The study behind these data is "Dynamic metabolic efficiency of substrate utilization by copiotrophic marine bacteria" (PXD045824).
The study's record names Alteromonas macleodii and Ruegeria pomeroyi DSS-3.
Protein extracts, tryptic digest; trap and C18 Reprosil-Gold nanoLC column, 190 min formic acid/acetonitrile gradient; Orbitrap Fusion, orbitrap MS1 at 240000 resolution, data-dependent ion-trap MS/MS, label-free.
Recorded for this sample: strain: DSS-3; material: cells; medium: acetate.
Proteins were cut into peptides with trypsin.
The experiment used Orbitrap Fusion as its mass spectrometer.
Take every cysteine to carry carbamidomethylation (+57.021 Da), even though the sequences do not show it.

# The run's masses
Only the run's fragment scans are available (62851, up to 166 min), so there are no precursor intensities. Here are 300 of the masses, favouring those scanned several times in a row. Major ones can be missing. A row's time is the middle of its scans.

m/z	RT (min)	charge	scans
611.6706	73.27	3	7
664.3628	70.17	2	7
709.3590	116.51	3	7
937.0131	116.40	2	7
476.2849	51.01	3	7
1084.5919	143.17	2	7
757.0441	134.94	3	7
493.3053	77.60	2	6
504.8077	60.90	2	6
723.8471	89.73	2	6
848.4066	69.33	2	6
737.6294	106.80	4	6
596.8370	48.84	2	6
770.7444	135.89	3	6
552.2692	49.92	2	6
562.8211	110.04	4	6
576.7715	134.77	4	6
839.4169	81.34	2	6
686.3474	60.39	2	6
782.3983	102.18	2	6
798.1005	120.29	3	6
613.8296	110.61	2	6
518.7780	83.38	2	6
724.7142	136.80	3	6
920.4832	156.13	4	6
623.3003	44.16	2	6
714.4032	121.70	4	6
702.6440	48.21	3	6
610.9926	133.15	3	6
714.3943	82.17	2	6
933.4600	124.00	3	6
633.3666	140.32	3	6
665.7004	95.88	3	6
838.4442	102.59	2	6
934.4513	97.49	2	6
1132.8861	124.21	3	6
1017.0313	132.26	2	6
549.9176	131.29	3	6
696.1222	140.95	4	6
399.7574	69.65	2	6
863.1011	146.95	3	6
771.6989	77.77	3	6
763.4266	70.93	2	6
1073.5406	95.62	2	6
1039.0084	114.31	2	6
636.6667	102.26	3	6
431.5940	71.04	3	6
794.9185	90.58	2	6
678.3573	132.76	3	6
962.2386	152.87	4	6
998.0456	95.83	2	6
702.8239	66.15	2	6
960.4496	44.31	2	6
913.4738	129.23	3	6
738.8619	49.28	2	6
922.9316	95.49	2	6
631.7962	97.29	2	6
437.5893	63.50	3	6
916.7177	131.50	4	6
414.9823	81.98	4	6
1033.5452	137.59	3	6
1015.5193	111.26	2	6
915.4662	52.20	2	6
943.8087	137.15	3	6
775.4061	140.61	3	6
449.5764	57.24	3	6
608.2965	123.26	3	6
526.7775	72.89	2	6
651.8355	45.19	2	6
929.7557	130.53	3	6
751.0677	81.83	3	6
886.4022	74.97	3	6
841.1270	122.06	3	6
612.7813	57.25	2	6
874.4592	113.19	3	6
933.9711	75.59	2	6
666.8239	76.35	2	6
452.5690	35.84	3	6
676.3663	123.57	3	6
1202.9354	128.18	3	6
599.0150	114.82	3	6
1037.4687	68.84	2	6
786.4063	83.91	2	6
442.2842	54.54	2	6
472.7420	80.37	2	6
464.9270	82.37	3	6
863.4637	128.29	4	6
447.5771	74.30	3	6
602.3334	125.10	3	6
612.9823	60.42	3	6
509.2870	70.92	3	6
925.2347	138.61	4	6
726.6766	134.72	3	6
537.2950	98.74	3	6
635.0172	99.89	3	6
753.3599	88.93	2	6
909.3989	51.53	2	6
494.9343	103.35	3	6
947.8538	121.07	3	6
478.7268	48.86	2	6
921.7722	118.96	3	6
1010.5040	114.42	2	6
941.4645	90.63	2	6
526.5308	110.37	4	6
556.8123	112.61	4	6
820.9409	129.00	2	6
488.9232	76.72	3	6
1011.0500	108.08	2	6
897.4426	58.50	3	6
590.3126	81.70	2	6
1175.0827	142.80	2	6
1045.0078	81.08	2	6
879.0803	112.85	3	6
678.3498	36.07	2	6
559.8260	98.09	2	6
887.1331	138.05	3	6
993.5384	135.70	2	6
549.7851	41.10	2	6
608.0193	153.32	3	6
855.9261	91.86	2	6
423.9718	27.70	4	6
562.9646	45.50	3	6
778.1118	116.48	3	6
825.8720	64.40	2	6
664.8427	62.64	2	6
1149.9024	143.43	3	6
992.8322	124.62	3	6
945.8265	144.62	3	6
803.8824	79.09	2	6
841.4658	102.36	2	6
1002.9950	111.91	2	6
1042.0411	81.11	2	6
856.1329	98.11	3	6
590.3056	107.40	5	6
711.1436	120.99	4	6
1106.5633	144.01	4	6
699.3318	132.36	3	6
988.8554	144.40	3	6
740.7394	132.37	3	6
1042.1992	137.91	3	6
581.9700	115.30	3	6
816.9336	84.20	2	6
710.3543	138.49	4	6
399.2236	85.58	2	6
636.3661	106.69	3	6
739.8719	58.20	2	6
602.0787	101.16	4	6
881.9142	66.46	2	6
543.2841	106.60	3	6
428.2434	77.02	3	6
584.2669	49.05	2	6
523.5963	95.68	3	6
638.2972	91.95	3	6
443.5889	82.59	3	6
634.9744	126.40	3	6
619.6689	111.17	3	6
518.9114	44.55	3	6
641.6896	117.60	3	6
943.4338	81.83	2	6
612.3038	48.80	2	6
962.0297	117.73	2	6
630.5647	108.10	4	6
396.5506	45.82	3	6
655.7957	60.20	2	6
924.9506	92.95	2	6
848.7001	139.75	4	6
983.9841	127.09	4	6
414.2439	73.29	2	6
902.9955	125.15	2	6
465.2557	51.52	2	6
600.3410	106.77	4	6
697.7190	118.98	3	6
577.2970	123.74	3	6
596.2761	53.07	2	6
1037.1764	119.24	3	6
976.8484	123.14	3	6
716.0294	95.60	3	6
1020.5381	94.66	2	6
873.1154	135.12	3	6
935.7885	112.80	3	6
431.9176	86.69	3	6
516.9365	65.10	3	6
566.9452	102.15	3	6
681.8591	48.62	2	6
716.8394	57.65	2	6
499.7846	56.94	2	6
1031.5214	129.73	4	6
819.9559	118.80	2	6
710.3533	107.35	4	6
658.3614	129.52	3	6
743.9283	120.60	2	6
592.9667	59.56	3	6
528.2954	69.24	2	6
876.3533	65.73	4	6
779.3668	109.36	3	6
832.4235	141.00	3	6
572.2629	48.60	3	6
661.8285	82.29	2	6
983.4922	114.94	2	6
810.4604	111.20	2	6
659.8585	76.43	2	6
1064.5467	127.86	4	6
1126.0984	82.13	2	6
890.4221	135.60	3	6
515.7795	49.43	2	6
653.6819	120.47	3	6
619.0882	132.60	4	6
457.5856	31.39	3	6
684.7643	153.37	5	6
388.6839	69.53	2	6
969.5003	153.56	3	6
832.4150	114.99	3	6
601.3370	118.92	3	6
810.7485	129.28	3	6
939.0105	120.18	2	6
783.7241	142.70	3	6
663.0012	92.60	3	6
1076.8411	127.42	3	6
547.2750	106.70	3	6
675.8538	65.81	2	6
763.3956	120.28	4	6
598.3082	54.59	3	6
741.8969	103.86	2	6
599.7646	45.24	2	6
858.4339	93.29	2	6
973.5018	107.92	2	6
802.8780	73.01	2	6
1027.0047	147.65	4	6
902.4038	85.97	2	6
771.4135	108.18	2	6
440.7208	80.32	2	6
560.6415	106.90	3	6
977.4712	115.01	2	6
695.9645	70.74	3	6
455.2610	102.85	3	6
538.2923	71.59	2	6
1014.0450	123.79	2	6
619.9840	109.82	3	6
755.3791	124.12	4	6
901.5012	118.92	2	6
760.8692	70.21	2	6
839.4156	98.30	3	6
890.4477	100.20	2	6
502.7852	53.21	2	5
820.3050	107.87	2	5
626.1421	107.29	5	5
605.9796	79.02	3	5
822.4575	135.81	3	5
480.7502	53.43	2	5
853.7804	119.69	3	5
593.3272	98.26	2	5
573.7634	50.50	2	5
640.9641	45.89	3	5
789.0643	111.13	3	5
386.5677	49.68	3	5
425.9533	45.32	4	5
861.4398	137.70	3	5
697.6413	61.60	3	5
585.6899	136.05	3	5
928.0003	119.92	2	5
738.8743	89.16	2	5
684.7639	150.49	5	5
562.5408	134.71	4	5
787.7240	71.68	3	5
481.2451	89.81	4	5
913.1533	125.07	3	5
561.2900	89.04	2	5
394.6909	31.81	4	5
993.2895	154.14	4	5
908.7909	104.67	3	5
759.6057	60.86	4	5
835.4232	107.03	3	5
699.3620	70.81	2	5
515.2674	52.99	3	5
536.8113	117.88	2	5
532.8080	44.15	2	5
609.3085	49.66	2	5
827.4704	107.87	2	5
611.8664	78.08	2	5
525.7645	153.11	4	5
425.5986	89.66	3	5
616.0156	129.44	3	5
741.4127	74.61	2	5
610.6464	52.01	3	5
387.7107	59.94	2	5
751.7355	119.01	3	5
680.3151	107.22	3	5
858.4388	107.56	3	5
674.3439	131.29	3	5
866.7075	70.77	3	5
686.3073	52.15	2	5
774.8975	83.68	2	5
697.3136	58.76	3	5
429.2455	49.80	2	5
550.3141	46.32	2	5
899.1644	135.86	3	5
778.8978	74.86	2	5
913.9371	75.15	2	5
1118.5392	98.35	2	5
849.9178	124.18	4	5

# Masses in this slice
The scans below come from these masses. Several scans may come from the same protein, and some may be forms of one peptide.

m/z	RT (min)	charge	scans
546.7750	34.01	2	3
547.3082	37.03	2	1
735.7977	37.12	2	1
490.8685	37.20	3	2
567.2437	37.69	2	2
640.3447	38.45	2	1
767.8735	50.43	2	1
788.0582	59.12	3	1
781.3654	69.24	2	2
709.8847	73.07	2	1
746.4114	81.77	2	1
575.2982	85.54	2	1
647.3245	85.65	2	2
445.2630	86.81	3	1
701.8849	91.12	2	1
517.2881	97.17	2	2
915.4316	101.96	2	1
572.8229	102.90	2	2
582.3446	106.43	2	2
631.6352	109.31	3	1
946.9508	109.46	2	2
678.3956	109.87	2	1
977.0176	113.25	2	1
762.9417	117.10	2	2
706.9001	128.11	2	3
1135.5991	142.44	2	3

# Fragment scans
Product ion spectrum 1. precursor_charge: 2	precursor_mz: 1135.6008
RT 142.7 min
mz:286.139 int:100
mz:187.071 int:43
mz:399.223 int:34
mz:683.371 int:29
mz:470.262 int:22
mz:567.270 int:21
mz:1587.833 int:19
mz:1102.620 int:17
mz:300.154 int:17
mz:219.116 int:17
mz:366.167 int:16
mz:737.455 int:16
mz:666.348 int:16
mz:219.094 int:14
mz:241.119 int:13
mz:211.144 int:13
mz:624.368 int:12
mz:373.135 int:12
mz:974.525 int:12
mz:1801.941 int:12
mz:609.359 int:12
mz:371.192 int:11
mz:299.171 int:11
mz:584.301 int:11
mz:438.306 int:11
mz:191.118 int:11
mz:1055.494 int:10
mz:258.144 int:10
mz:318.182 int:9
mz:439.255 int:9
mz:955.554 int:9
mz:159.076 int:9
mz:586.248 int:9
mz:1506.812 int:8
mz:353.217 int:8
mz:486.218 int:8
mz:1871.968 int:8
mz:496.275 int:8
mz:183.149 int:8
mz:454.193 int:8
Assigned peaks:
219.094: y2
366.167: y3
974.525: y9
1102.620: y10
1587.833: y14
1871.968: y17
187.071: b2
286.139: b3
399.223: b4
470.262: b5
584.301: b6
683.371: b7
1055.494: b10
1506.812: b14
567.270: b6-NH3
666.348: b7-NH3
159.076: a2
258.144: a3
183.149: int. PI-CO
211.144: int. PI
299.171: int. LAN
300.154: int. EGL
318.182: int. GLF
373.135: int. NEE
438.306: int. KPIV
439.255: int. PIVE
486.218: int. NEEI
496.275: int. PIVEG
609.359: int. PIVEGL
Plausible peptides:
* DAVLANVNEEIKPIVEGLFAE, probability 99%
Source protein: TRAP dicarboxylate transporter, DctP subunit, putative (SPO1721, Q5LSP4)

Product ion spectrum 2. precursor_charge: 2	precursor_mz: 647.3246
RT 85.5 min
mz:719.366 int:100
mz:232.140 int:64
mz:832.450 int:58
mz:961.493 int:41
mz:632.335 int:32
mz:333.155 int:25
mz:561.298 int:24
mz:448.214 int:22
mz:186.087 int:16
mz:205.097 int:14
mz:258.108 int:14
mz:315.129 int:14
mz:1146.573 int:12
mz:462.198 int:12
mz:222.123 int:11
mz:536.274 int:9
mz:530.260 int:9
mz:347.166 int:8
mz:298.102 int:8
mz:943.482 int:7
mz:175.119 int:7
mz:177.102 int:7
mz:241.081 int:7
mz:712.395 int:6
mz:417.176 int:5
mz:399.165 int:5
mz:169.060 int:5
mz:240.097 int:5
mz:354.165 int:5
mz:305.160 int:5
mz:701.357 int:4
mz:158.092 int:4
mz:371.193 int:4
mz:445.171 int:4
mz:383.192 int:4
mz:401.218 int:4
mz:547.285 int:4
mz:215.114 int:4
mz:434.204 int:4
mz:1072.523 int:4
Assigned peaks:
175.119: y1
232.140: y2
347.166: y3
448.214: y4
561.298: y5
632.335: y6
719.366: y7
832.450: y8
961.493: y9
1146.573: y11
205.097: b2
333.155: b3
462.198: b4
158.092: y1-NH3
215.114: y2-NH3
701.357: y7-H2O
943.482: y9-H2O
1072.523: y10-NH3
536.274: y10-H2O^2
445.171: b4-NH3
177.102: a2
305.160: a3
434.204: a4
186.087: int. GQ
240.097: int. QE-H2O
258.108: int. QE
315.129: int. GQE
371.193: int. QEL
Plausible peptides:
* FGQELSALTDGR, probability 99%
Source protein: TRAP dicarboxylate transporter, DctP subunit, putative (SPO1721, Q5LSP4)

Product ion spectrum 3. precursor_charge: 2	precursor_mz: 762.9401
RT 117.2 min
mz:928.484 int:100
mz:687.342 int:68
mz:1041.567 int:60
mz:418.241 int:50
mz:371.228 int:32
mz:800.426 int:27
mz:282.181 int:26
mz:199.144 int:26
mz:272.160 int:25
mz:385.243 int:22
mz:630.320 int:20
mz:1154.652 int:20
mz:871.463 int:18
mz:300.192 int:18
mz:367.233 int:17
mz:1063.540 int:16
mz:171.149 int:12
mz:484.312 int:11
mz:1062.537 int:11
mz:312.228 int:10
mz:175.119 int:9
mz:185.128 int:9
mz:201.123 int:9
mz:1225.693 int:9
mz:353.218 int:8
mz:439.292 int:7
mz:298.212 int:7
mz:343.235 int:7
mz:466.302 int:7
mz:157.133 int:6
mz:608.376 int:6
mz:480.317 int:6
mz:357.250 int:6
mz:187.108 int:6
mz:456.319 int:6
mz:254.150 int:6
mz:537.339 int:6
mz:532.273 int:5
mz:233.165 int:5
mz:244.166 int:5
Assigned peaks:
175.119: y1
418.241: y4
630.320: y6
687.342: y7
800.426: y8
871.463: y9
928.484: y10
1041.567: y11
1154.652: y12
1225.693: y13
187.108: b2
300.192: b3
371.228: b4
484.312: b5
282.181: b3-H2O
353.218: b4-H2O
466.302: b5-H2O
343.235: a4
456.319: a5
157.133: int. LA-CO
185.128: int. LA
201.123: int. SL
254.150: int. SLA-H2O
272.160: int. SLA
298.212: int. LAI
385.243: int. SLAI
Plausible peptides:
* VSLAILGALGPDGVSR, probability 99%
Source protein: Holliday junction branch migration complex subunit RuvA (ruvA, Q5LNT7)

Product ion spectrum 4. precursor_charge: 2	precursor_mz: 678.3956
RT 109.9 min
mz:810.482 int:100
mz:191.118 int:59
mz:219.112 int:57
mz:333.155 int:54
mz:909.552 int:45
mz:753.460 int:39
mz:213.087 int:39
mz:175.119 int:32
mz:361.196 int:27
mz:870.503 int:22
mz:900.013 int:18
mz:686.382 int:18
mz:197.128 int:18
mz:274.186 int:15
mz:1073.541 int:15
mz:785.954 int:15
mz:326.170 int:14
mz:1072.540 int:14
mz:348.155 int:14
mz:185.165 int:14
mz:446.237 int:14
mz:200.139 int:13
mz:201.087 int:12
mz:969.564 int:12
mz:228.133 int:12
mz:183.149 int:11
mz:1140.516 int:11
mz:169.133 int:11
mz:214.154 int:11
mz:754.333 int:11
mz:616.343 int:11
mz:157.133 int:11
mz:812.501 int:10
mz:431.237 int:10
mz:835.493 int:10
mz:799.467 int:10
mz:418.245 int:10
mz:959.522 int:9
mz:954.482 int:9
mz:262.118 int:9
Assigned peaks:
175.119: y1
753.460: y7
810.482: y8
909.552: y9
219.112: b2
333.155: b3
446.237: b4
191.118: a2
418.245: a4
200.139: int. NL-CO
228.133: int. NL
262.118: int. FN
Plausible peptides:
* AFNLVGPPILSAR picked at isotope +1, probability 99%
Source protein: Oxidoreductase, Gfo/Idh/MocA family (SPO0852, Q5LV50)

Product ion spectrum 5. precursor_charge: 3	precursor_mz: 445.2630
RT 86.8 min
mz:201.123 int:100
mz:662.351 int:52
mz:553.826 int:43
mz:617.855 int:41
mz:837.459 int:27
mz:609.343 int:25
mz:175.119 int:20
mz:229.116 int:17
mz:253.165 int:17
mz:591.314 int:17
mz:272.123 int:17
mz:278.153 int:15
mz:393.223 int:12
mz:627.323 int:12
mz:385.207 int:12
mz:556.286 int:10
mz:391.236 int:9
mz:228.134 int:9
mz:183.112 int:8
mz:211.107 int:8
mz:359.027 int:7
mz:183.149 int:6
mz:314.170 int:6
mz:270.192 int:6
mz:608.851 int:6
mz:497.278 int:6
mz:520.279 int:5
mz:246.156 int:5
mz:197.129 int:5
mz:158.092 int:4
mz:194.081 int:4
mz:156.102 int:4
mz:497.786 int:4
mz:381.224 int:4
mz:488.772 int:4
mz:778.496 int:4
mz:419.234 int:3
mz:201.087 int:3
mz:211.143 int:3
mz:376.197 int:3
Assigned peaks:
175.119: y1
246.156: y2
393.223: y3
556.286: y4
627.323: y5
837.459: y7
419.234: y7^2
553.826: y9^2
617.855: y10^2
228.134: b2
778.496: b7
158.092: y1-NH3
376.197: y3-NH3
488.772: y8-NH3^2
609.343: y10-NH3^2
211.107: b2-NH3
183.149: int. PI-CO
211.143: int. PI
270.192: int. IR
Plausible peptides:
* VQIRPIAYFAR, probability 99%
Source protein: TRAP dicarboxylate transporter, DctP subunit, putative (SPO1721, Q5LSP4)
Probably mixed in: DLAAELMK/2 at m/z 445.74, with b2 229.116, y2 278.153, y3 391.236, y4 520.279, y5 591.314, y6 662.351

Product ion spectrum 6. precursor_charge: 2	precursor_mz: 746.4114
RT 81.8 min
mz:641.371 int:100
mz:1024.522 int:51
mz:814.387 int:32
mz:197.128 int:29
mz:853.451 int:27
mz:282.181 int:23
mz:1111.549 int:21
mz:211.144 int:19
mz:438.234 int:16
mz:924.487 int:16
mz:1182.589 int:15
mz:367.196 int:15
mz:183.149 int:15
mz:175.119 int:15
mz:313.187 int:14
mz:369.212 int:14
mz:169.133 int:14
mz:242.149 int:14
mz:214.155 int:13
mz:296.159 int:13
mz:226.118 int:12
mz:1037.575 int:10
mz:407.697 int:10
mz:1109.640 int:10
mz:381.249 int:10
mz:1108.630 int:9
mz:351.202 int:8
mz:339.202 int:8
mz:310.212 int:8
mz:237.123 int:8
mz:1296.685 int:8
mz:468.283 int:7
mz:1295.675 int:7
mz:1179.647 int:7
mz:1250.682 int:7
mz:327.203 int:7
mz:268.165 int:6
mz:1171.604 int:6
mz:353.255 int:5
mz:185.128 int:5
Assigned peaks:
175.119: y1
641.371: y7
853.451: y9
924.487: y10
1037.575: y11
1179.647: y13
1250.682: y14
242.149: b2
313.187: b3
296.159: b3-NH3
367.196: b4-NH3
438.234: b5-NH3
214.155: a2
185.128: int. LA
226.118: int. PGA
282.181: int. LAP
327.203: int. LAAA
Plausible peptides:
* QLAAALAPDPGAAGLR, probability 90%
Source protein: Molybdopterin biosynthesis protein (SPO2639, Q5LQ57)

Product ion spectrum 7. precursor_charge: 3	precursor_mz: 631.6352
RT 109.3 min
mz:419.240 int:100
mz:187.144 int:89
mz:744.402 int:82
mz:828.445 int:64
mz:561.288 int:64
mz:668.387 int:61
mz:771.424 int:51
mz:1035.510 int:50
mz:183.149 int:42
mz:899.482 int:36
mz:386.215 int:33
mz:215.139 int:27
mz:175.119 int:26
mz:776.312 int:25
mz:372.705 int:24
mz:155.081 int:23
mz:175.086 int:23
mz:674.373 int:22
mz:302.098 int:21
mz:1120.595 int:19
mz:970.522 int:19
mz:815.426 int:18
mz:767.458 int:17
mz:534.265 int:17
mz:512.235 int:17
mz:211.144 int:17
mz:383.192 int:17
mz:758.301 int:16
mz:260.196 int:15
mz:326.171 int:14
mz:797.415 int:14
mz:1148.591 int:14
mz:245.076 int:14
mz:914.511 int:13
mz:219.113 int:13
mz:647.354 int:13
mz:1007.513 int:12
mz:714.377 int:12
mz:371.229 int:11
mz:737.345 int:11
Assigned peaks:
260.196: y2
561.288: y5
674.373: y6
771.424: y7
386.215: y7^2
828.445: y8
899.482: y9
970.522: y10
215.139: b2
776.312: b7
371.229: y3-H2O
326.171: b3-H2O
758.301: b7-H2O
187.144: a2
155.081: int. GP
183.149: int. PI-CO
211.144: int. PI
219.113: int. AF
245.076: int. ED
302.098: int. GDE
383.192: int. PIGD
512.235: int. PIGDE
Plausible peptides:
* TIEDMDAFAAGPIGDEIK, probability 99%
Source protein: TRAP dicarboxylate transporter, DctP subunit, putative (SPO1721, Q5LSP4)
Probably mixed in: IREVSETYGLPLDPFR/3 at m/z 631.34, with y1 175.119, y3 419.240, y4 534.265, y5 647.354, b6 714.377, y6 744.402, b7 815.426, y8 914.511, b9 1035.510, b10 1148.591

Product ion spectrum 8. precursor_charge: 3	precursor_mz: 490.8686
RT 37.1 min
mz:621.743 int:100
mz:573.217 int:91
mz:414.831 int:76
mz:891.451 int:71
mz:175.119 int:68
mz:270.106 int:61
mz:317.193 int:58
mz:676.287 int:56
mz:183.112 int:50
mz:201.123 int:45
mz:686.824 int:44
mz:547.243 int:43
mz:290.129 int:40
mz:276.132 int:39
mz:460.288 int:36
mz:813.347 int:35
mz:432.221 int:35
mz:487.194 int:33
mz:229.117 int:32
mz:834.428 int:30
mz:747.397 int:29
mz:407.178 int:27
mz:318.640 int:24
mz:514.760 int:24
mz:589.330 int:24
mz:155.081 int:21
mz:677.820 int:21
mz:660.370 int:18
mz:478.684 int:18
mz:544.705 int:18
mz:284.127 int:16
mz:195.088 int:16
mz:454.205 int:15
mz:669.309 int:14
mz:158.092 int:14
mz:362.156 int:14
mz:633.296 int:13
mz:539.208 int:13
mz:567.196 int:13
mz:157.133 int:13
Assigned peaks:
175.119: y1
317.193: y3
432.221: y4
547.243: y5
676.287: y6
813.347: y7
407.178: y7^2
487.194: y8^2
544.705: y9^2
573.217: y10^2
621.743: y11^2
414.831: y11^3
229.117: b2
158.092: y1-NH3
478.684: y8-NH3^2
201.123: a2
155.081: int. PG
270.106: int. DPG
567.196: int. PGDCH
Plausible peptides:
* LDPGDCHEDDAAR, probability 99%
Source protein: Molybdopterin biosynthesis protein (SPO2639, Q5LQ57)

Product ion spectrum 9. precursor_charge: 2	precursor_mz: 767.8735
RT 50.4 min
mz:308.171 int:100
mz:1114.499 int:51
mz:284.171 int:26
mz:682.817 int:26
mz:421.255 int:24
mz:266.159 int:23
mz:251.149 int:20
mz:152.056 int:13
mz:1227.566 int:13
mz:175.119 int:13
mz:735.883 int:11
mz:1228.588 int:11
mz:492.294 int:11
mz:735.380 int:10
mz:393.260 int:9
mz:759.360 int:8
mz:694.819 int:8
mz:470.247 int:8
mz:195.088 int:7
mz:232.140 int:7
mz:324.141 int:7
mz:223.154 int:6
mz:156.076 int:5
Assigned peaks:
284.171: y2
470.247: y3
1114.499: y9
1227.566: y10
682.817: y11^2
308.171: b3
421.255: b4
492.294: b5
735.380: b7
694.819: b12^2
266.159: y2-H2O
393.260: a4
759.360: p-NH3^2
195.088: int. GH
223.154: int. HL-CO
251.149: int. HL
Plausible peptides:
* LGHLANEENSWHK, probability 99%
Source protein: TRAP dicarboxylate transporter, DctP subunit, putative (SPO1721, Q5LSP4)

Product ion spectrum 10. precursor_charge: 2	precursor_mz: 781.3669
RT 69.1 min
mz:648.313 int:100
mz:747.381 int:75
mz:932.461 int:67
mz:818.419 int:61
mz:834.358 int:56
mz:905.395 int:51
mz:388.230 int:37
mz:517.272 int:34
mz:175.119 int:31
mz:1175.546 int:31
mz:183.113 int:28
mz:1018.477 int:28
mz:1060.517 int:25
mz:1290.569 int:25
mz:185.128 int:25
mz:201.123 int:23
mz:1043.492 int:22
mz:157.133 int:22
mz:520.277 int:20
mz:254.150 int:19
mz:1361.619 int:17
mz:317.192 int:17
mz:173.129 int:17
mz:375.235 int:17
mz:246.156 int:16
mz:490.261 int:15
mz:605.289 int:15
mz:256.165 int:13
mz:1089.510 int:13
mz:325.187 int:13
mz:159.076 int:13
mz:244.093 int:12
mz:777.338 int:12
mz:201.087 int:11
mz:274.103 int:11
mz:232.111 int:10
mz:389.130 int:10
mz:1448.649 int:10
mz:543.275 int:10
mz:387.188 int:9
Assigned peaks:
175.119: y1
246.156: y2
317.192: y3
388.230: y4
517.272: y5
648.313: y6
747.381: y7
818.419: y8
932.461: y9
1060.517: y10
1175.546: y11
1290.569: y12
1361.619: y13
1448.649: y14
201.123: b2
387.188: b4
1043.492: y10-NH3
183.113: b2-H2O
254.150: b3-H2O
173.129: a2
159.076: int. SA
201.087: int. EA
244.093: int. DQ
274.103: int. SAD
389.130: int. SADD
Plausible peptides:
* LSADDQNAVMEAAAR, probability 99%
Source protein: TRAP dicarboxylate transporter, DctP subunit, putative (SPO1721, Q5LSP4)
Probably mixed in: AIAESALAGGDDDISR/2 at m/z 780.88, with b2 185.128, b3 256.165, y3 375.235, y4 490.261, b6 543.275, y5 605.289, y7 777.338, y8 834.358, y9 905.395, y10 1018.477, y11 1089.510

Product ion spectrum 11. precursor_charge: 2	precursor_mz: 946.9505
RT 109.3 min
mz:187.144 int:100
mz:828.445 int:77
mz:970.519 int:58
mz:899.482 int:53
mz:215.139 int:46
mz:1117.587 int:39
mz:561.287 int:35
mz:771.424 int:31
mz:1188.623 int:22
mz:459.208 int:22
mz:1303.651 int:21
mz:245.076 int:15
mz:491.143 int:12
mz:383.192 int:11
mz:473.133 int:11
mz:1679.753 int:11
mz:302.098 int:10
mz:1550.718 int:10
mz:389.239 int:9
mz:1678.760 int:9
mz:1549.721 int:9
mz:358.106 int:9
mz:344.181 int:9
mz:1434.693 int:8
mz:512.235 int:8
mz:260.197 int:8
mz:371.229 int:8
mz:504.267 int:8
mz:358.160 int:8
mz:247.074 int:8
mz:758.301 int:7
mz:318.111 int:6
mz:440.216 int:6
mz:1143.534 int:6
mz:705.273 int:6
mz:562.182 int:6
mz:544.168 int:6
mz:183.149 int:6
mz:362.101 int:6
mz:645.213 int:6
The same neutral mass as scan 7, in a different charge state and at about the same time. Shared peaks include that scan's b2, y2, y5, y7, y8, y9 and y10.
Assigned peaks:
260.197: y2
389.239: y3
504.267: y4
561.287: y5
771.424: y7
828.445: y8
899.482: y9
970.519: y10
1117.587: y11
1188.623: y12
1303.651: y13
1434.693: y14
1549.721: y15
1678.760: y16
215.139: b2
344.181: b3
459.208: b4
705.273: b6
371.229: y3-H2O
758.301: b7-H2O
187.144: a2
245.076: int. ED
247.074: int. DM
302.098: int. GDE
318.111: int. MDA
358.160: int. IED
362.101: int. DMD
383.192: int. PIGD
491.143: int. EDMD
512.235: int. PIGDE
1550.718: y15 13C
1679.753: y16 13C
Plausible peptides:
* TIEDMDAFAAGPIGDEIK, probability 99%
Source protein: TRAP dicarboxylate transporter, DctP subunit, putative (SPO1721, Q5LSP4)

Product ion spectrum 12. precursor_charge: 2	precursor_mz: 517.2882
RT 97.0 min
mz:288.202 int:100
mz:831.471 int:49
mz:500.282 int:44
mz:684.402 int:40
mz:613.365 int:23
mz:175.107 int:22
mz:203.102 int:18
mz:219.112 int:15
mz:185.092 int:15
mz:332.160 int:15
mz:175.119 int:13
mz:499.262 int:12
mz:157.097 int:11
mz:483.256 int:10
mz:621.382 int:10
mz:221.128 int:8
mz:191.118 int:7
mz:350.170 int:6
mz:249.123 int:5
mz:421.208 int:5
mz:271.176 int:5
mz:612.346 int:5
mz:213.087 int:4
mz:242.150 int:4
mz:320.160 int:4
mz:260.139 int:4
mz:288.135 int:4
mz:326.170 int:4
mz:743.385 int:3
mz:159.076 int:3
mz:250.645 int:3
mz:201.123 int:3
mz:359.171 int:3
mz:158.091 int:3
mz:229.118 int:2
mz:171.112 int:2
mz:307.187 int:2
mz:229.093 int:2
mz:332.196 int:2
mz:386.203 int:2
Assigned peaks:
175.119: y1
288.202: y2
500.282: y4
250.645: y4^2
613.365: y5
307.187: y5^2
684.402: y6
831.471: y7
203.102: b2
350.170: b3
421.208: b4
158.091: y1-NH3
271.176: y2-NH3
386.203: y3-NH3
483.256: y4-NH3
185.092: b2-H2O
332.160: b3-H2O
175.107: a2
191.118: int. FA-CO
201.123: int. DL-CO
213.087: int. PD
219.112: int. FA
221.128: int. TF-CO
229.118: int. DL
249.123: int. TF
320.160: int. TFA
326.170: int. LPD
332.196: int. FAL
Plausible peptides:
* TTFALPDLR, probability 99%
Source protein: Microcystin dependent protein, putative (SPO0483, Q5LW60)
Probably mixed in: RLNDIMVENGGMIPLVHR/4 at m/z 516.78, with b4 499.262, b5 612.346, y5 621.382, b6 743.385

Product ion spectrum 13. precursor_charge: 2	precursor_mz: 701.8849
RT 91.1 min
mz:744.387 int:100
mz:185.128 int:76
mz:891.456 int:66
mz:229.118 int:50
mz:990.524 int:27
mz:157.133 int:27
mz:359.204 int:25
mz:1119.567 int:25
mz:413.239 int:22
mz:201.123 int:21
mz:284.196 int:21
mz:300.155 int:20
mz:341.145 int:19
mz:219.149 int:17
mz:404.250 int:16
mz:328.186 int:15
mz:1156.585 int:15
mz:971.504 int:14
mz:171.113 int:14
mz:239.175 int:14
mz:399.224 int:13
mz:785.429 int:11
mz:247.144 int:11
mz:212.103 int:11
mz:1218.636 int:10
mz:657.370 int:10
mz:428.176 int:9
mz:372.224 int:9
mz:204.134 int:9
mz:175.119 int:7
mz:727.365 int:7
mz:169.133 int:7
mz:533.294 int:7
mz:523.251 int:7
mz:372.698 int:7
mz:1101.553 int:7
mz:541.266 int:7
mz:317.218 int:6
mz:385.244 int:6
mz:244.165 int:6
Assigned peaks:
204.134: y2
317.218: y3
404.250: y4
533.294: y5
744.387: y7
372.698: y7^2
891.456: y8
990.524: y9
1119.567: y10
1218.636: y11
185.128: b2
284.196: b3
413.239: b4
727.365: y7-NH3
1101.553: y10-H2O
157.133: a2
385.244: a4
171.113: int. AV
201.123: int. SL
212.103: int. PN
219.149: int. VF-CO
229.118: int. VE
247.144: int. VF
300.155: int. AVE
328.186: int. VEV
341.145: int. PNE
399.224: int. AVEV
428.176: int. PNES
Plausible peptides:
* IAVEVFPNESLGK, probability 99%
Source protein: TRAP dicarboxylate transporter, DctP subunit, putative (SPO1721, Q5LSP4)

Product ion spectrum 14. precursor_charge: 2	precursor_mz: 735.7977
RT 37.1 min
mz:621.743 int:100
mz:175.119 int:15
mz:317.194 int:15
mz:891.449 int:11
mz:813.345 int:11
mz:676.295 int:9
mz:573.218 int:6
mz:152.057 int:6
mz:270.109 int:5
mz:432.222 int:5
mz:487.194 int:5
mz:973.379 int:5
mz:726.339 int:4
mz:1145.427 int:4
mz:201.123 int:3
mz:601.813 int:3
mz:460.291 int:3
The same neutral mass as scan 8, in a different charge state and at about the same time. Recurring here: scan 8's y1, y3, y4, y6, y7, y8^2, y10^2 and y11^2.
Assigned peaks:
175.119: y1
317.194: y3
432.222: y4
676.295: y6
813.345: y7
973.379: y8
487.194: y8^2
1145.427: y10
573.218: y10^2
621.743: y11^2
201.123: a2
270.109: int. DPG
Plausible peptides:
* LDPGDCHEDDAAR, probability 99%
Source protein: Molybdopterin biosynthesis protein (SPO2639, Q5LQ57)

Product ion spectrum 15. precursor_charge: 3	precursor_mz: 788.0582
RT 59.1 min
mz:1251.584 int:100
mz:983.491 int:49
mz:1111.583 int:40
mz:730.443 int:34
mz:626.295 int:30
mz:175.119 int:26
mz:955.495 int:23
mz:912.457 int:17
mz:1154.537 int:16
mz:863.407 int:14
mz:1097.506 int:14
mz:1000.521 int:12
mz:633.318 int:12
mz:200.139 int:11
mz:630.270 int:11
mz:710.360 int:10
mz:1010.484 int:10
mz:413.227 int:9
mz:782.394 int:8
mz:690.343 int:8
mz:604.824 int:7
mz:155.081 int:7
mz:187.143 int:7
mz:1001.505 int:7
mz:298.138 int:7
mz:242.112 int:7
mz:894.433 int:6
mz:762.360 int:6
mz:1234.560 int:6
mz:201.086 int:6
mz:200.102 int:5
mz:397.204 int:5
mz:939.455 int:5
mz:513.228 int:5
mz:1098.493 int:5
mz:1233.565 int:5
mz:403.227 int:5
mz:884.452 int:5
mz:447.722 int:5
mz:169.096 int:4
Assigned peaks:
175.119: y1
403.227: y3
633.318: y5
762.360: y6
863.407: y7
1010.484: y8
1097.506: y9
1154.537: y10
1251.584: y11
626.295: y11^2
690.343: y12^2
200.102: b2
413.227: b4
710.360: b7
912.457: b9
983.491: b10
1111.583: b11
604.824: b12^2
1233.565: y11-H2O
1234.560: y11-NH3
397.204: b8-H2O^2
894.433: b9-H2O
447.722: b9-H2O^2
884.452: a9
955.495: a10
782.394: p-NH3^3
155.081: int. PG
169.096: int. PA
200.139: int. AK
201.086: int. AE
242.112: int. PGS
298.138: int. PAE
Plausible peptides:
* AQGRPAETTAKPGSFTETELDR, probability 99%
Source protein: Molybdopterin-synthase adenylyltransferase (SPO0410, Q5LWD2)

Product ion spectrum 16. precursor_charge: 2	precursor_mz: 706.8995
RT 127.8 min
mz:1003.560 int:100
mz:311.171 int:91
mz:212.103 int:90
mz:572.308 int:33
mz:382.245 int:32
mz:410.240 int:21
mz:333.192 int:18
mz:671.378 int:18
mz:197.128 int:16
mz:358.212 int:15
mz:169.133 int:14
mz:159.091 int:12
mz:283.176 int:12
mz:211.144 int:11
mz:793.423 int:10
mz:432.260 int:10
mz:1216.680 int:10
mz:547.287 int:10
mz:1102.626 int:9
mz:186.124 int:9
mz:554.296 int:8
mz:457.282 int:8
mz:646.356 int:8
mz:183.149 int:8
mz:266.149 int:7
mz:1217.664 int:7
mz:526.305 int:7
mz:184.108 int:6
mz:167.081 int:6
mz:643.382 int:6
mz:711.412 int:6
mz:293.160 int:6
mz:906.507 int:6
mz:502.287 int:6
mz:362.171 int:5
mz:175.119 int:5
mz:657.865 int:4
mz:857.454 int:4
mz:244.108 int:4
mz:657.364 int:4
Assigned peaks:
333.192: y2
432.260: y3
547.287: y4
646.356: y5
793.423: y6
906.507: y7
1003.560: y8
502.287: y8^2
1102.626: y9
1216.680: y10
657.364: y11^2
197.128: b2
311.171: b3
410.240: b4
293.160: b3-H2O
169.133: a2
283.176: a3
382.245: a4
183.149: int. PL-CO
184.108: int. PN-CO
211.144: int. PL
212.103: int. PN
358.212: int. PLF
362.171: int. FVD
457.282: int. VPLF
572.308: int. PLFVD
671.378: int. PLFVDV
159.091: imm W
657.865: y11^2 13C
Plausible peptides:
* VPNVPLFVDVWK, probability 99%
Source protein: TRAP dicarboxylate transporter, DctP subunit, putative (SPO1721, Q5LSP4)

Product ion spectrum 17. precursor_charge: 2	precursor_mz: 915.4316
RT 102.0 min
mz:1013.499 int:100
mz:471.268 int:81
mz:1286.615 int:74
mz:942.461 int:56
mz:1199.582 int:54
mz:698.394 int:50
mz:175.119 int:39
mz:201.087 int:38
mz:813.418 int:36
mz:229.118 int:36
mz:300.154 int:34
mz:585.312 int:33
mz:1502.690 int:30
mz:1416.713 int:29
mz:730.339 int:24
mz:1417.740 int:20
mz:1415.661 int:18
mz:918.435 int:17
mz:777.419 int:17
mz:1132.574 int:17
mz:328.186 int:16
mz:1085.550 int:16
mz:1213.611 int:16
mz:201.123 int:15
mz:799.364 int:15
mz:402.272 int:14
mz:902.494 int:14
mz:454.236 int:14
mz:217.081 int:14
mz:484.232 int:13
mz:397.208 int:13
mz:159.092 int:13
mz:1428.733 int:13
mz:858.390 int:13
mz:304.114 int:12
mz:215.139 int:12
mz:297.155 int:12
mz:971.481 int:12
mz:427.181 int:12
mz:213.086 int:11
Assigned peaks:
175.119: y1
471.268: y4
585.312: y5
698.394: y6
813.418: y7
942.461: y8
1013.499: y9
1199.582: y10
1286.615: y11
1415.661: y12
1502.690: y13
229.118: b2
328.186: b3
454.236: y4-NH3
397.208: b4-H2O
799.364: b7-H2O
201.123: a2
217.081: int. SE
297.155: int. PAQ
304.114: int. SES
159.092: imm W
Plausible peptides:
* LDVSESWAEDLNPAQR, probability 99%
Source protein: Transcriptional regulator, MarR family (SPOA0170, Q5LL57)
Probably mixed in: AEVIGNLTEGQTVDGVVK/2 at m/z 914.98, with b2 201.087, b3 300.154, y4 402.272, y9 902.494, b12 1213.611

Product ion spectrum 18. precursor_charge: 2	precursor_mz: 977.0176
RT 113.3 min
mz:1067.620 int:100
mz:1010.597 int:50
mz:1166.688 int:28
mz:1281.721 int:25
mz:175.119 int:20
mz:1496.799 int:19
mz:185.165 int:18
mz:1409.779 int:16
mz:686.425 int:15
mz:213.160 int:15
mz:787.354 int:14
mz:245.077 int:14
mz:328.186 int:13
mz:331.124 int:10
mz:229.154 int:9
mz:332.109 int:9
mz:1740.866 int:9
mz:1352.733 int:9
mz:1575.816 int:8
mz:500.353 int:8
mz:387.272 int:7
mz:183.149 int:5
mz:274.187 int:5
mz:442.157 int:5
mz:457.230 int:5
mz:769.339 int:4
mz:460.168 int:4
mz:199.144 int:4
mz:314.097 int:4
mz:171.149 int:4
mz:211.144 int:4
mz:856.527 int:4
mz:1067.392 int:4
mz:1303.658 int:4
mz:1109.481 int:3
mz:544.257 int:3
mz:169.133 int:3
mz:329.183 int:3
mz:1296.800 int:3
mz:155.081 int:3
Assigned peaks:
175.119: y1
274.187: y2
387.272: y3
500.353: y4
686.425: y6
856.527: y8
1010.597: y10
1067.620: y11
1166.688: y12
1281.721: y13
1352.733: y14
1409.779: y15
1496.799: y16
1740.866: y18
213.160: b2
328.186: b3
457.230: b4
544.257: b5
787.354: b8
769.339: b8-H2O
185.165: a2
155.081: int. GP
245.077: int. DE
314.097: int. DES-H2O
331.124: int. SGAD
332.109: int. DES
Plausible peptides:
* LVDESGADVGPGGLGELLVR, probability 99%
Source protein: Benzoate-coenzyme A ligase (badA-1, Q5LM67)

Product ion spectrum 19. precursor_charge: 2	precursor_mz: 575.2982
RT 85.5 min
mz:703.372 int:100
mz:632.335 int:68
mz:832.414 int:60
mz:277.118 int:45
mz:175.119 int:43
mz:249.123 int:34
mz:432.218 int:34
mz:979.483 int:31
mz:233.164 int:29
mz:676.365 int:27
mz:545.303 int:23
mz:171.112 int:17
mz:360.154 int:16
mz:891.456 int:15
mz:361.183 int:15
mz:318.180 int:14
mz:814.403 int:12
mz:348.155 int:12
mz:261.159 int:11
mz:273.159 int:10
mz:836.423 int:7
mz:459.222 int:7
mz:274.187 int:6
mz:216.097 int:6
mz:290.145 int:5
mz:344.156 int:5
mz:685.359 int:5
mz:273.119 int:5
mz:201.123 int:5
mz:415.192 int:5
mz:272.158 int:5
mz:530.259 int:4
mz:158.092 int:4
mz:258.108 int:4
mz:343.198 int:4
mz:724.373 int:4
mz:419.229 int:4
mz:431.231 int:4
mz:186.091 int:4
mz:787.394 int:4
Assigned peaks:
175.119: y1
290.145: y2
361.183: y3
432.218: y4
545.303: y5
632.335: y6
703.372: y7
832.414: y8
979.483: y9
171.112: b2
318.180: b3
158.092: y1-NH3
273.119: y2-NH3
344.156: y3-NH3
415.192: y4-NH3
685.359: y7-H2O
814.403: y8-H2O
201.123: int. SL
233.164: int. LF-CO
249.123: int. FE-CO
258.108: int. AAD
261.159: int. LF
272.158: int. ASL
277.118: int. FE
343.198: int. ASLA
348.155: int. FEA
Plausible peptides:
* GLFEASLAADR, probability 99%
Source protein: TRAP dicarboxylate transporter, DctP subunit, putative (SPO1721, Q5LSP4)

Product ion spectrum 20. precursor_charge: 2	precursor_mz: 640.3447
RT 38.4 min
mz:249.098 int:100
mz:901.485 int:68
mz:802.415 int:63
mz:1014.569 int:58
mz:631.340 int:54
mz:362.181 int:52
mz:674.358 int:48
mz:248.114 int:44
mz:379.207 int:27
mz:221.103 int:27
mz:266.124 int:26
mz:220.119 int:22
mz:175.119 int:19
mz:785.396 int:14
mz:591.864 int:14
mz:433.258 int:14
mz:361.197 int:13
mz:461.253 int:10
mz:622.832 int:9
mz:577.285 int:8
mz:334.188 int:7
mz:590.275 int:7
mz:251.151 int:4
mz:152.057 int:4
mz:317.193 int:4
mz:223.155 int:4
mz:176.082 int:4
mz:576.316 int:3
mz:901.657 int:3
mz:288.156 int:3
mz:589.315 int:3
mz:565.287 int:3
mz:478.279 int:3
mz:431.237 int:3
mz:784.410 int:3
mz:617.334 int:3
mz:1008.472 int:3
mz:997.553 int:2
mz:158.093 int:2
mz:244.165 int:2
Assigned peaks:
175.119: y1
317.193: y3
431.237: y4
617.334: y6
674.358: y7
802.415: y8
901.485: y9
1014.569: y10
576.316: y11^2
266.124: b2
379.207: b3
478.279: b4
158.093: y1-NH3
784.410: y8-H2O
785.396: y8-NH3
248.114: b2-H2O
249.098: b2-NH3
361.197: b3-H2O
362.181: b3-NH3
461.253: b4-NH3
631.340: p-H2O^2
223.155: int. HL-CO
251.151: int. HL
Plausible peptides:
* QHLVQGSVNAAR, probability 99%
Source protein: Oxidoreductase, Gfo/Idh/MocA family (SPO0852, Q5LV50)

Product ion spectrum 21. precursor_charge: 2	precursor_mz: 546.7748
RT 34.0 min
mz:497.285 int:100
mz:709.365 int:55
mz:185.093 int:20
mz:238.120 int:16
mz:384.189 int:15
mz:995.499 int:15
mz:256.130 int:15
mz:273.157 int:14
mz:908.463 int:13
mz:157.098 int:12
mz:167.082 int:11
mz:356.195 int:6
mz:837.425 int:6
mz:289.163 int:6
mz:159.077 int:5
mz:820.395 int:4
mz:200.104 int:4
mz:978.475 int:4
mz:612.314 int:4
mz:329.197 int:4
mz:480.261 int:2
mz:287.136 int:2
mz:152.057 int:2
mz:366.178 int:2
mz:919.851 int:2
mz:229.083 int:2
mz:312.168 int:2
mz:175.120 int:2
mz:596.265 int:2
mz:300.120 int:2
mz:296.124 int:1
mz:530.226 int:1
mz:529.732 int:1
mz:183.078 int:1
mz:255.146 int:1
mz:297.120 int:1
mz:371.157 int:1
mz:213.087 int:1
Assigned peaks:
175.120: y1
329.197: y3
497.285: y5
612.314: y6
709.365: y7
837.425: y8
908.463: y9
995.499: y10
185.093: b2
256.130: b3
384.189: b4
596.265: b6
255.146: y2-NH3
312.168: y3-NH3
480.261: y5-NH3
820.395: y8-NH3
978.475: y10-NH3
167.082: b2-H2O
238.120: b3-H2O
366.178: b4-H2O
157.098: a2
356.195: a4
159.077: int. SA
200.104: int. AQ
213.087: int. PD
287.136: int. SAQ
Plausible peptides:
* PSAQPDPAGPR, probability 99%
Source protein: Thioesterase domain-containing protein (SPO0776, Q5LVC6)

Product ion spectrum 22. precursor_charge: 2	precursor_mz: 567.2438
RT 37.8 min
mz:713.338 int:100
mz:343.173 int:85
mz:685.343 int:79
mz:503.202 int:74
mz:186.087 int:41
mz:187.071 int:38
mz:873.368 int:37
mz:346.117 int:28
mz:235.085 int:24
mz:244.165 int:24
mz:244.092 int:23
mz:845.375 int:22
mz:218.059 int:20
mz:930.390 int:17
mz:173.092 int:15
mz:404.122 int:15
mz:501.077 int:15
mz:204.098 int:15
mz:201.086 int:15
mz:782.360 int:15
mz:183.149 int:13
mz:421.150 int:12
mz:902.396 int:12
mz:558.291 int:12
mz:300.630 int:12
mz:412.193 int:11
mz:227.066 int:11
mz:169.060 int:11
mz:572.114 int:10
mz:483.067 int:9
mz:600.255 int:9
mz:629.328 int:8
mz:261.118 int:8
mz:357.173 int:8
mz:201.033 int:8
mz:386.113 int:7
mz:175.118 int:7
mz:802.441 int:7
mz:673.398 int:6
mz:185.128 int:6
Assigned peaks:
204.098: y2
261.118: y3
421.150: y4
343.173: b3
503.202: b4
600.255: b5
300.630: b5^2
713.338: b6
357.173: b6^2
873.368: b7
930.390: b8
186.087: y2-H2O
187.071: y2-NH3
244.092: y3-NH3
404.122: y4-NH3
685.343: a6
845.375: a7
902.396: a8
218.059: int. CG
346.117: int. CGQ
Plausible peptides:
* RADCPICGQG, probability 99%
Source protein: Molybdopterin-synthase adenylyltransferase (SPO0410, Q5LWD2)

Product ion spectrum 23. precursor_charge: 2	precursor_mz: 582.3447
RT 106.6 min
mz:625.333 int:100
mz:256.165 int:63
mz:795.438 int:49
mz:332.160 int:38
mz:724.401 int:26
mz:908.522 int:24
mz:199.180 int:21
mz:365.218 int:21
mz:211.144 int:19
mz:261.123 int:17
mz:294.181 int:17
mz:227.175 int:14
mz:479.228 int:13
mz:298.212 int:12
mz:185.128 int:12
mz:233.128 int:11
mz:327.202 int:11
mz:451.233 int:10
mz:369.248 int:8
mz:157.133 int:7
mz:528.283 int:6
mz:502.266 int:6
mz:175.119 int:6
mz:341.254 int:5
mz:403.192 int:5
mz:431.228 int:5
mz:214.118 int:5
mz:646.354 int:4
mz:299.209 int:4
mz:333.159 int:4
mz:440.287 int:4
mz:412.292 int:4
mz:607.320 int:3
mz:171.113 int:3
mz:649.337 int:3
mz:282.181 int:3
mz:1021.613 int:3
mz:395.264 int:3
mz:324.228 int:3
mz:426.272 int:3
Assigned peaks:
294.181: y2
365.218: y3
528.283: y4
625.333: y5
724.401: y6
795.438: y7
908.522: y8
1021.613: y9
256.165: b3
369.248: b4
440.287: b5
341.254: a4
412.292: a5
157.133: int. AL-CO
171.113: int. AV
185.128: int. AL
199.180: int. LL-CO
227.175: int. LL
233.128: int. PY-CO
261.123: int. PY
298.212: int. ALL
332.160: int. PYA
431.228: int. AVPY
479.228: int. PYAF
Plausible peptides:
* AALLAVPYAFK, probability 99%
Source protein: TRAP dicarboxylate transporter, DctP subunit, putative (SPO1721, Q5LSP4)

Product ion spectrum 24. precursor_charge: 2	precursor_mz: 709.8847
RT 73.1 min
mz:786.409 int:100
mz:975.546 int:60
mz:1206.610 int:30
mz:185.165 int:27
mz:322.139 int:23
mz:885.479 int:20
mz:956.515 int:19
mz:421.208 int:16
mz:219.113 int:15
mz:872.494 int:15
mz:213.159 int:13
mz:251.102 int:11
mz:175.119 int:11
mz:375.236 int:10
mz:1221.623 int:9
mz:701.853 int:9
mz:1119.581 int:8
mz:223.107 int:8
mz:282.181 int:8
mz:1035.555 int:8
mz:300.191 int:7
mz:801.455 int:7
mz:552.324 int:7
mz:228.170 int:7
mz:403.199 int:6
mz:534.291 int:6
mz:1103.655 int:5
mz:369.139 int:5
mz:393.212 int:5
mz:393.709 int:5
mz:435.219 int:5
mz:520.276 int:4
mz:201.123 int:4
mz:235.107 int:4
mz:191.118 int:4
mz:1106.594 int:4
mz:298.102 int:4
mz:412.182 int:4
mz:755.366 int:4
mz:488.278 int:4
Assigned peaks:
175.119: y1
375.236: y3
786.409: y7
393.709: y7^2
885.479: y8
956.515: y9
1119.581: y10
1206.610: y11
213.159: b2
300.191: b3
534.291: b5
282.181: b3-H2O
185.165: a2
201.123: int. IS
223.107: int. SY-CO
235.107: int. YA
251.102: int. SY
322.139: int. SYA
412.182: int. PQAD
421.208: int. SYAV
Plausible peptides:
* VISYAVPQADVTR, probability 99%
Source protein: Molybdopterin biosynthesis protein (SPO2639, Q5LQ57)
Probably mixed in: QADAYANTVLAGAR/2 at m/z 710.86, with y8 801.455, y9 872.494, y10 1035.555, y11 1106.594, y12 1221.623

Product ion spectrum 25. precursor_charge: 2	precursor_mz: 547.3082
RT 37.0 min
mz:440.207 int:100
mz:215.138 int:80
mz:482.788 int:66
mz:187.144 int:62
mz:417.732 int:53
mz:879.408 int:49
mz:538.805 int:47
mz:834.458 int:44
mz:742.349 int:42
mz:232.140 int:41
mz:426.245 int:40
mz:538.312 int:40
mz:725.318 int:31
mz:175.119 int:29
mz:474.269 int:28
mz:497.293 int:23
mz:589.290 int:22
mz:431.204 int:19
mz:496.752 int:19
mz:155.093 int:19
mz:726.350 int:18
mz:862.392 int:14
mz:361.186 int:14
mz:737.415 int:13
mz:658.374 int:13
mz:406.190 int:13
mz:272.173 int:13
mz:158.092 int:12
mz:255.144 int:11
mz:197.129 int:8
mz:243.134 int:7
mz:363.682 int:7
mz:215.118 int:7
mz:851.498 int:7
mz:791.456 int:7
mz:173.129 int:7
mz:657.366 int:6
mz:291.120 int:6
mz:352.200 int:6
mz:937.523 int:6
Assigned peaks:
175.119: y1
272.173: y2
851.498: y7
426.245: y7^2
482.788: y8^2
243.134: b2
158.092: y1-NH3
255.144: y2-NH3
737.415: y6-NH3
834.458: y7-NH3
417.732: y7-NH3^2
474.269: y8-NH3^2
215.138: a2
538.312: p-H2O^2
538.805: p-NH3^2
Plausible peptides:
* EIPTRPQPR, probability 99%
Source protein: Molybdopterin biosynthesis protein (SPO2639, Q5LQ57)

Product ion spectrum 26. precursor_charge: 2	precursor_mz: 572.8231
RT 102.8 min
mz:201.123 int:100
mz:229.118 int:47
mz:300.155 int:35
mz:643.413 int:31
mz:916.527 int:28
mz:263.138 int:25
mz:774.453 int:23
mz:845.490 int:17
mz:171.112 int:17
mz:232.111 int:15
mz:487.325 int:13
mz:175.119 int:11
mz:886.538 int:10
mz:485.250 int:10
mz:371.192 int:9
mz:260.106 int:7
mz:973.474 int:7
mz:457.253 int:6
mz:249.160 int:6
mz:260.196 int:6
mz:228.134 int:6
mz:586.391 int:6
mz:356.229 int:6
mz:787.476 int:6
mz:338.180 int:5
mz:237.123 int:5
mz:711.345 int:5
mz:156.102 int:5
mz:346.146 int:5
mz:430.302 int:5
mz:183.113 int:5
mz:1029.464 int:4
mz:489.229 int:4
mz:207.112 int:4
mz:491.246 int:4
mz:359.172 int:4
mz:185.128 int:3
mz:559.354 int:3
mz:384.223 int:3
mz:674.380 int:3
Assigned peaks:
260.196: y2
430.302: y4
487.325: y5
586.391: y6
643.413: y7
774.453: y8
845.490: y9
916.527: y10
229.118: b2
300.155: b3
371.192: b4
201.123: a2
171.112: int. GL
185.128: int. IA
228.134: int. GGL
260.106: int. AMG
359.172: int. AMGV
Plausible peptides:
* DIAAMGVGGLLK, probability 99%
Source protein: Molybdopterin biosynthesis protein (SPO2639, Q5LQ57)

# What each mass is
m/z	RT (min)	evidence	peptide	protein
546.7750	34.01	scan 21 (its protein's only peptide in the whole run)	PSAQPDPAGPR	Thioesterase domain-containing protein (Q5LVC6) (rests on one peptide)
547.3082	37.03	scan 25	EIPTRPQPR	Molybdopterin biosynthesis protein (Q5LQ57)
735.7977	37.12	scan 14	LDPGDCHEDDAAR	Molybdopterin biosynthesis protein (Q5LQ57)
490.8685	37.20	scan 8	LDPGDCHEDDAAR	Molybdopterin biosynthesis protein (Q5LQ57)
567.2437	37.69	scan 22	RADCPICGQG	Molybdopterin-synthase adenylyltransferase (Q5LWD2)
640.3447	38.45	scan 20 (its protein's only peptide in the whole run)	QHLVQGSVNAAR	Oxidoreductase, Gfo/Idh/MocA family (Q5LV50) (rests on one peptide)
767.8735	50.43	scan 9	LGHLANEENSWHK	TRAP dicarboxylate transporter, DctP subunit, putative (Q5LSP4)
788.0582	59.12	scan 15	AQGRPAETTAKPGSFTETELDR	Molybdopterin-synthase adenylyltransferase (Q5LWD2)
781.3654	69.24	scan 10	LSADDQNAVMEAAAR	TRAP dicarboxylate transporter, DctP subunit, putative (Q5LSP4)
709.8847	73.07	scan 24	VISYAVPQADVTR	Molybdopterin biosynthesis protein (Q5LQ57)
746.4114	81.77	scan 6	QLAAALAPDPGAAGLR	Molybdopterin biosynthesis protein (Q5LQ57)
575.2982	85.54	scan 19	GLFEASLAADR	TRAP dicarboxylate transporter, DctP subunit, putative (Q5LSP4)
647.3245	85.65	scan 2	FGQELSALTDGR	TRAP dicarboxylate transporter, DctP subunit, putative (Q5LSP4)
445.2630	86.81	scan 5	VQIRPIAYFAR	TRAP dicarboxylate transporter, DctP subunit, putative (Q5LSP4)
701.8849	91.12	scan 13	IAVEVFPNESLGK	TRAP dicarboxylate transporter, DctP subunit, putative (Q5LSP4)
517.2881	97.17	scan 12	TTFALPDLR	Microcystin dependent protein, putative (Q5LW60)
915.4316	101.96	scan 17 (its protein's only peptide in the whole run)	LDVSESWAEDLNPAQR	Transcriptional regulator, MarR family (Q5LL57) (rests on one peptide)
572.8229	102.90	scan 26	DIAAMGVGGLLK	Molybdopterin biosynthesis protein (Q5LQ57)
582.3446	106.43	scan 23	AALLAVPYAFK	TRAP dicarboxylate transporter, DctP subunit, putative (Q5LSP4)
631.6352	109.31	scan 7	TIEDMDAFAAGPIGDEIK	TRAP dicarboxylate transporter, DctP subunit, putative (Q5LSP4)
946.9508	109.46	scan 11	TIEDMDAFAAGPIGDEIK	TRAP dicarboxylate transporter, DctP subunit, putative (Q5LSP4)
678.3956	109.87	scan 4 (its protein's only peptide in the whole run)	AFNLVGPPILSAR picked at isotope +1	Oxidoreductase, Gfo/Idh/MocA family (Q5LV50) (rests on one peptide)
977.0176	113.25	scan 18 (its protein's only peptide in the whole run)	LVDESGADVGPGGLGELLVR	badA-1 (rests on one peptide)
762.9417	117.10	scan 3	VSLAILGALGPDGVSR	ruvA
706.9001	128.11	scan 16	VPNVPLFVDVWK	TRAP dicarboxylate transporter, DctP subunit, putative (Q5LSP4)
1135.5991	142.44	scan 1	DAVLANVNEEIKPIVEGLFAE	TRAP dicarboxylate transporter, DctP subunit, putative (Q5LSP4)

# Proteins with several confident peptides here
- Scans 1, 2, 5, 7, 9, 10, 11, 13, 16, 19 and 23: 10 peptides of TRAP dicarboxylate transporter, DctP subunit, putative (SPO1721, Q5LSP4). These scans cover residues 48-60, 65-89, 118-146, 153-163, 187-198, 265-279, 286-296 and 320-340 of its 340 residues.
- Scans 4 and 20: 2 peptides of Oxidoreductase, Gfo/Idh/MocA family (SPO0852, Q5LV50). These scans cover residues 287-298 and 593-605 of its 699 residues.
- Scans 6, 8, 14, 24, 25 and 26: 5 peptides of Molybdopterin biosynthesis protein (SPO2639, Q5LQ57). These scans cover residues 54-82, 140-152 and 308-328 of its 346 residues.
- Scans 15 and 22: 2 peptides of Molybdopterin-synthase adenylyltransferase (SPO0410, Q5LWD2). These scans cover residues 84-105 and 337-346 of its 346 residues.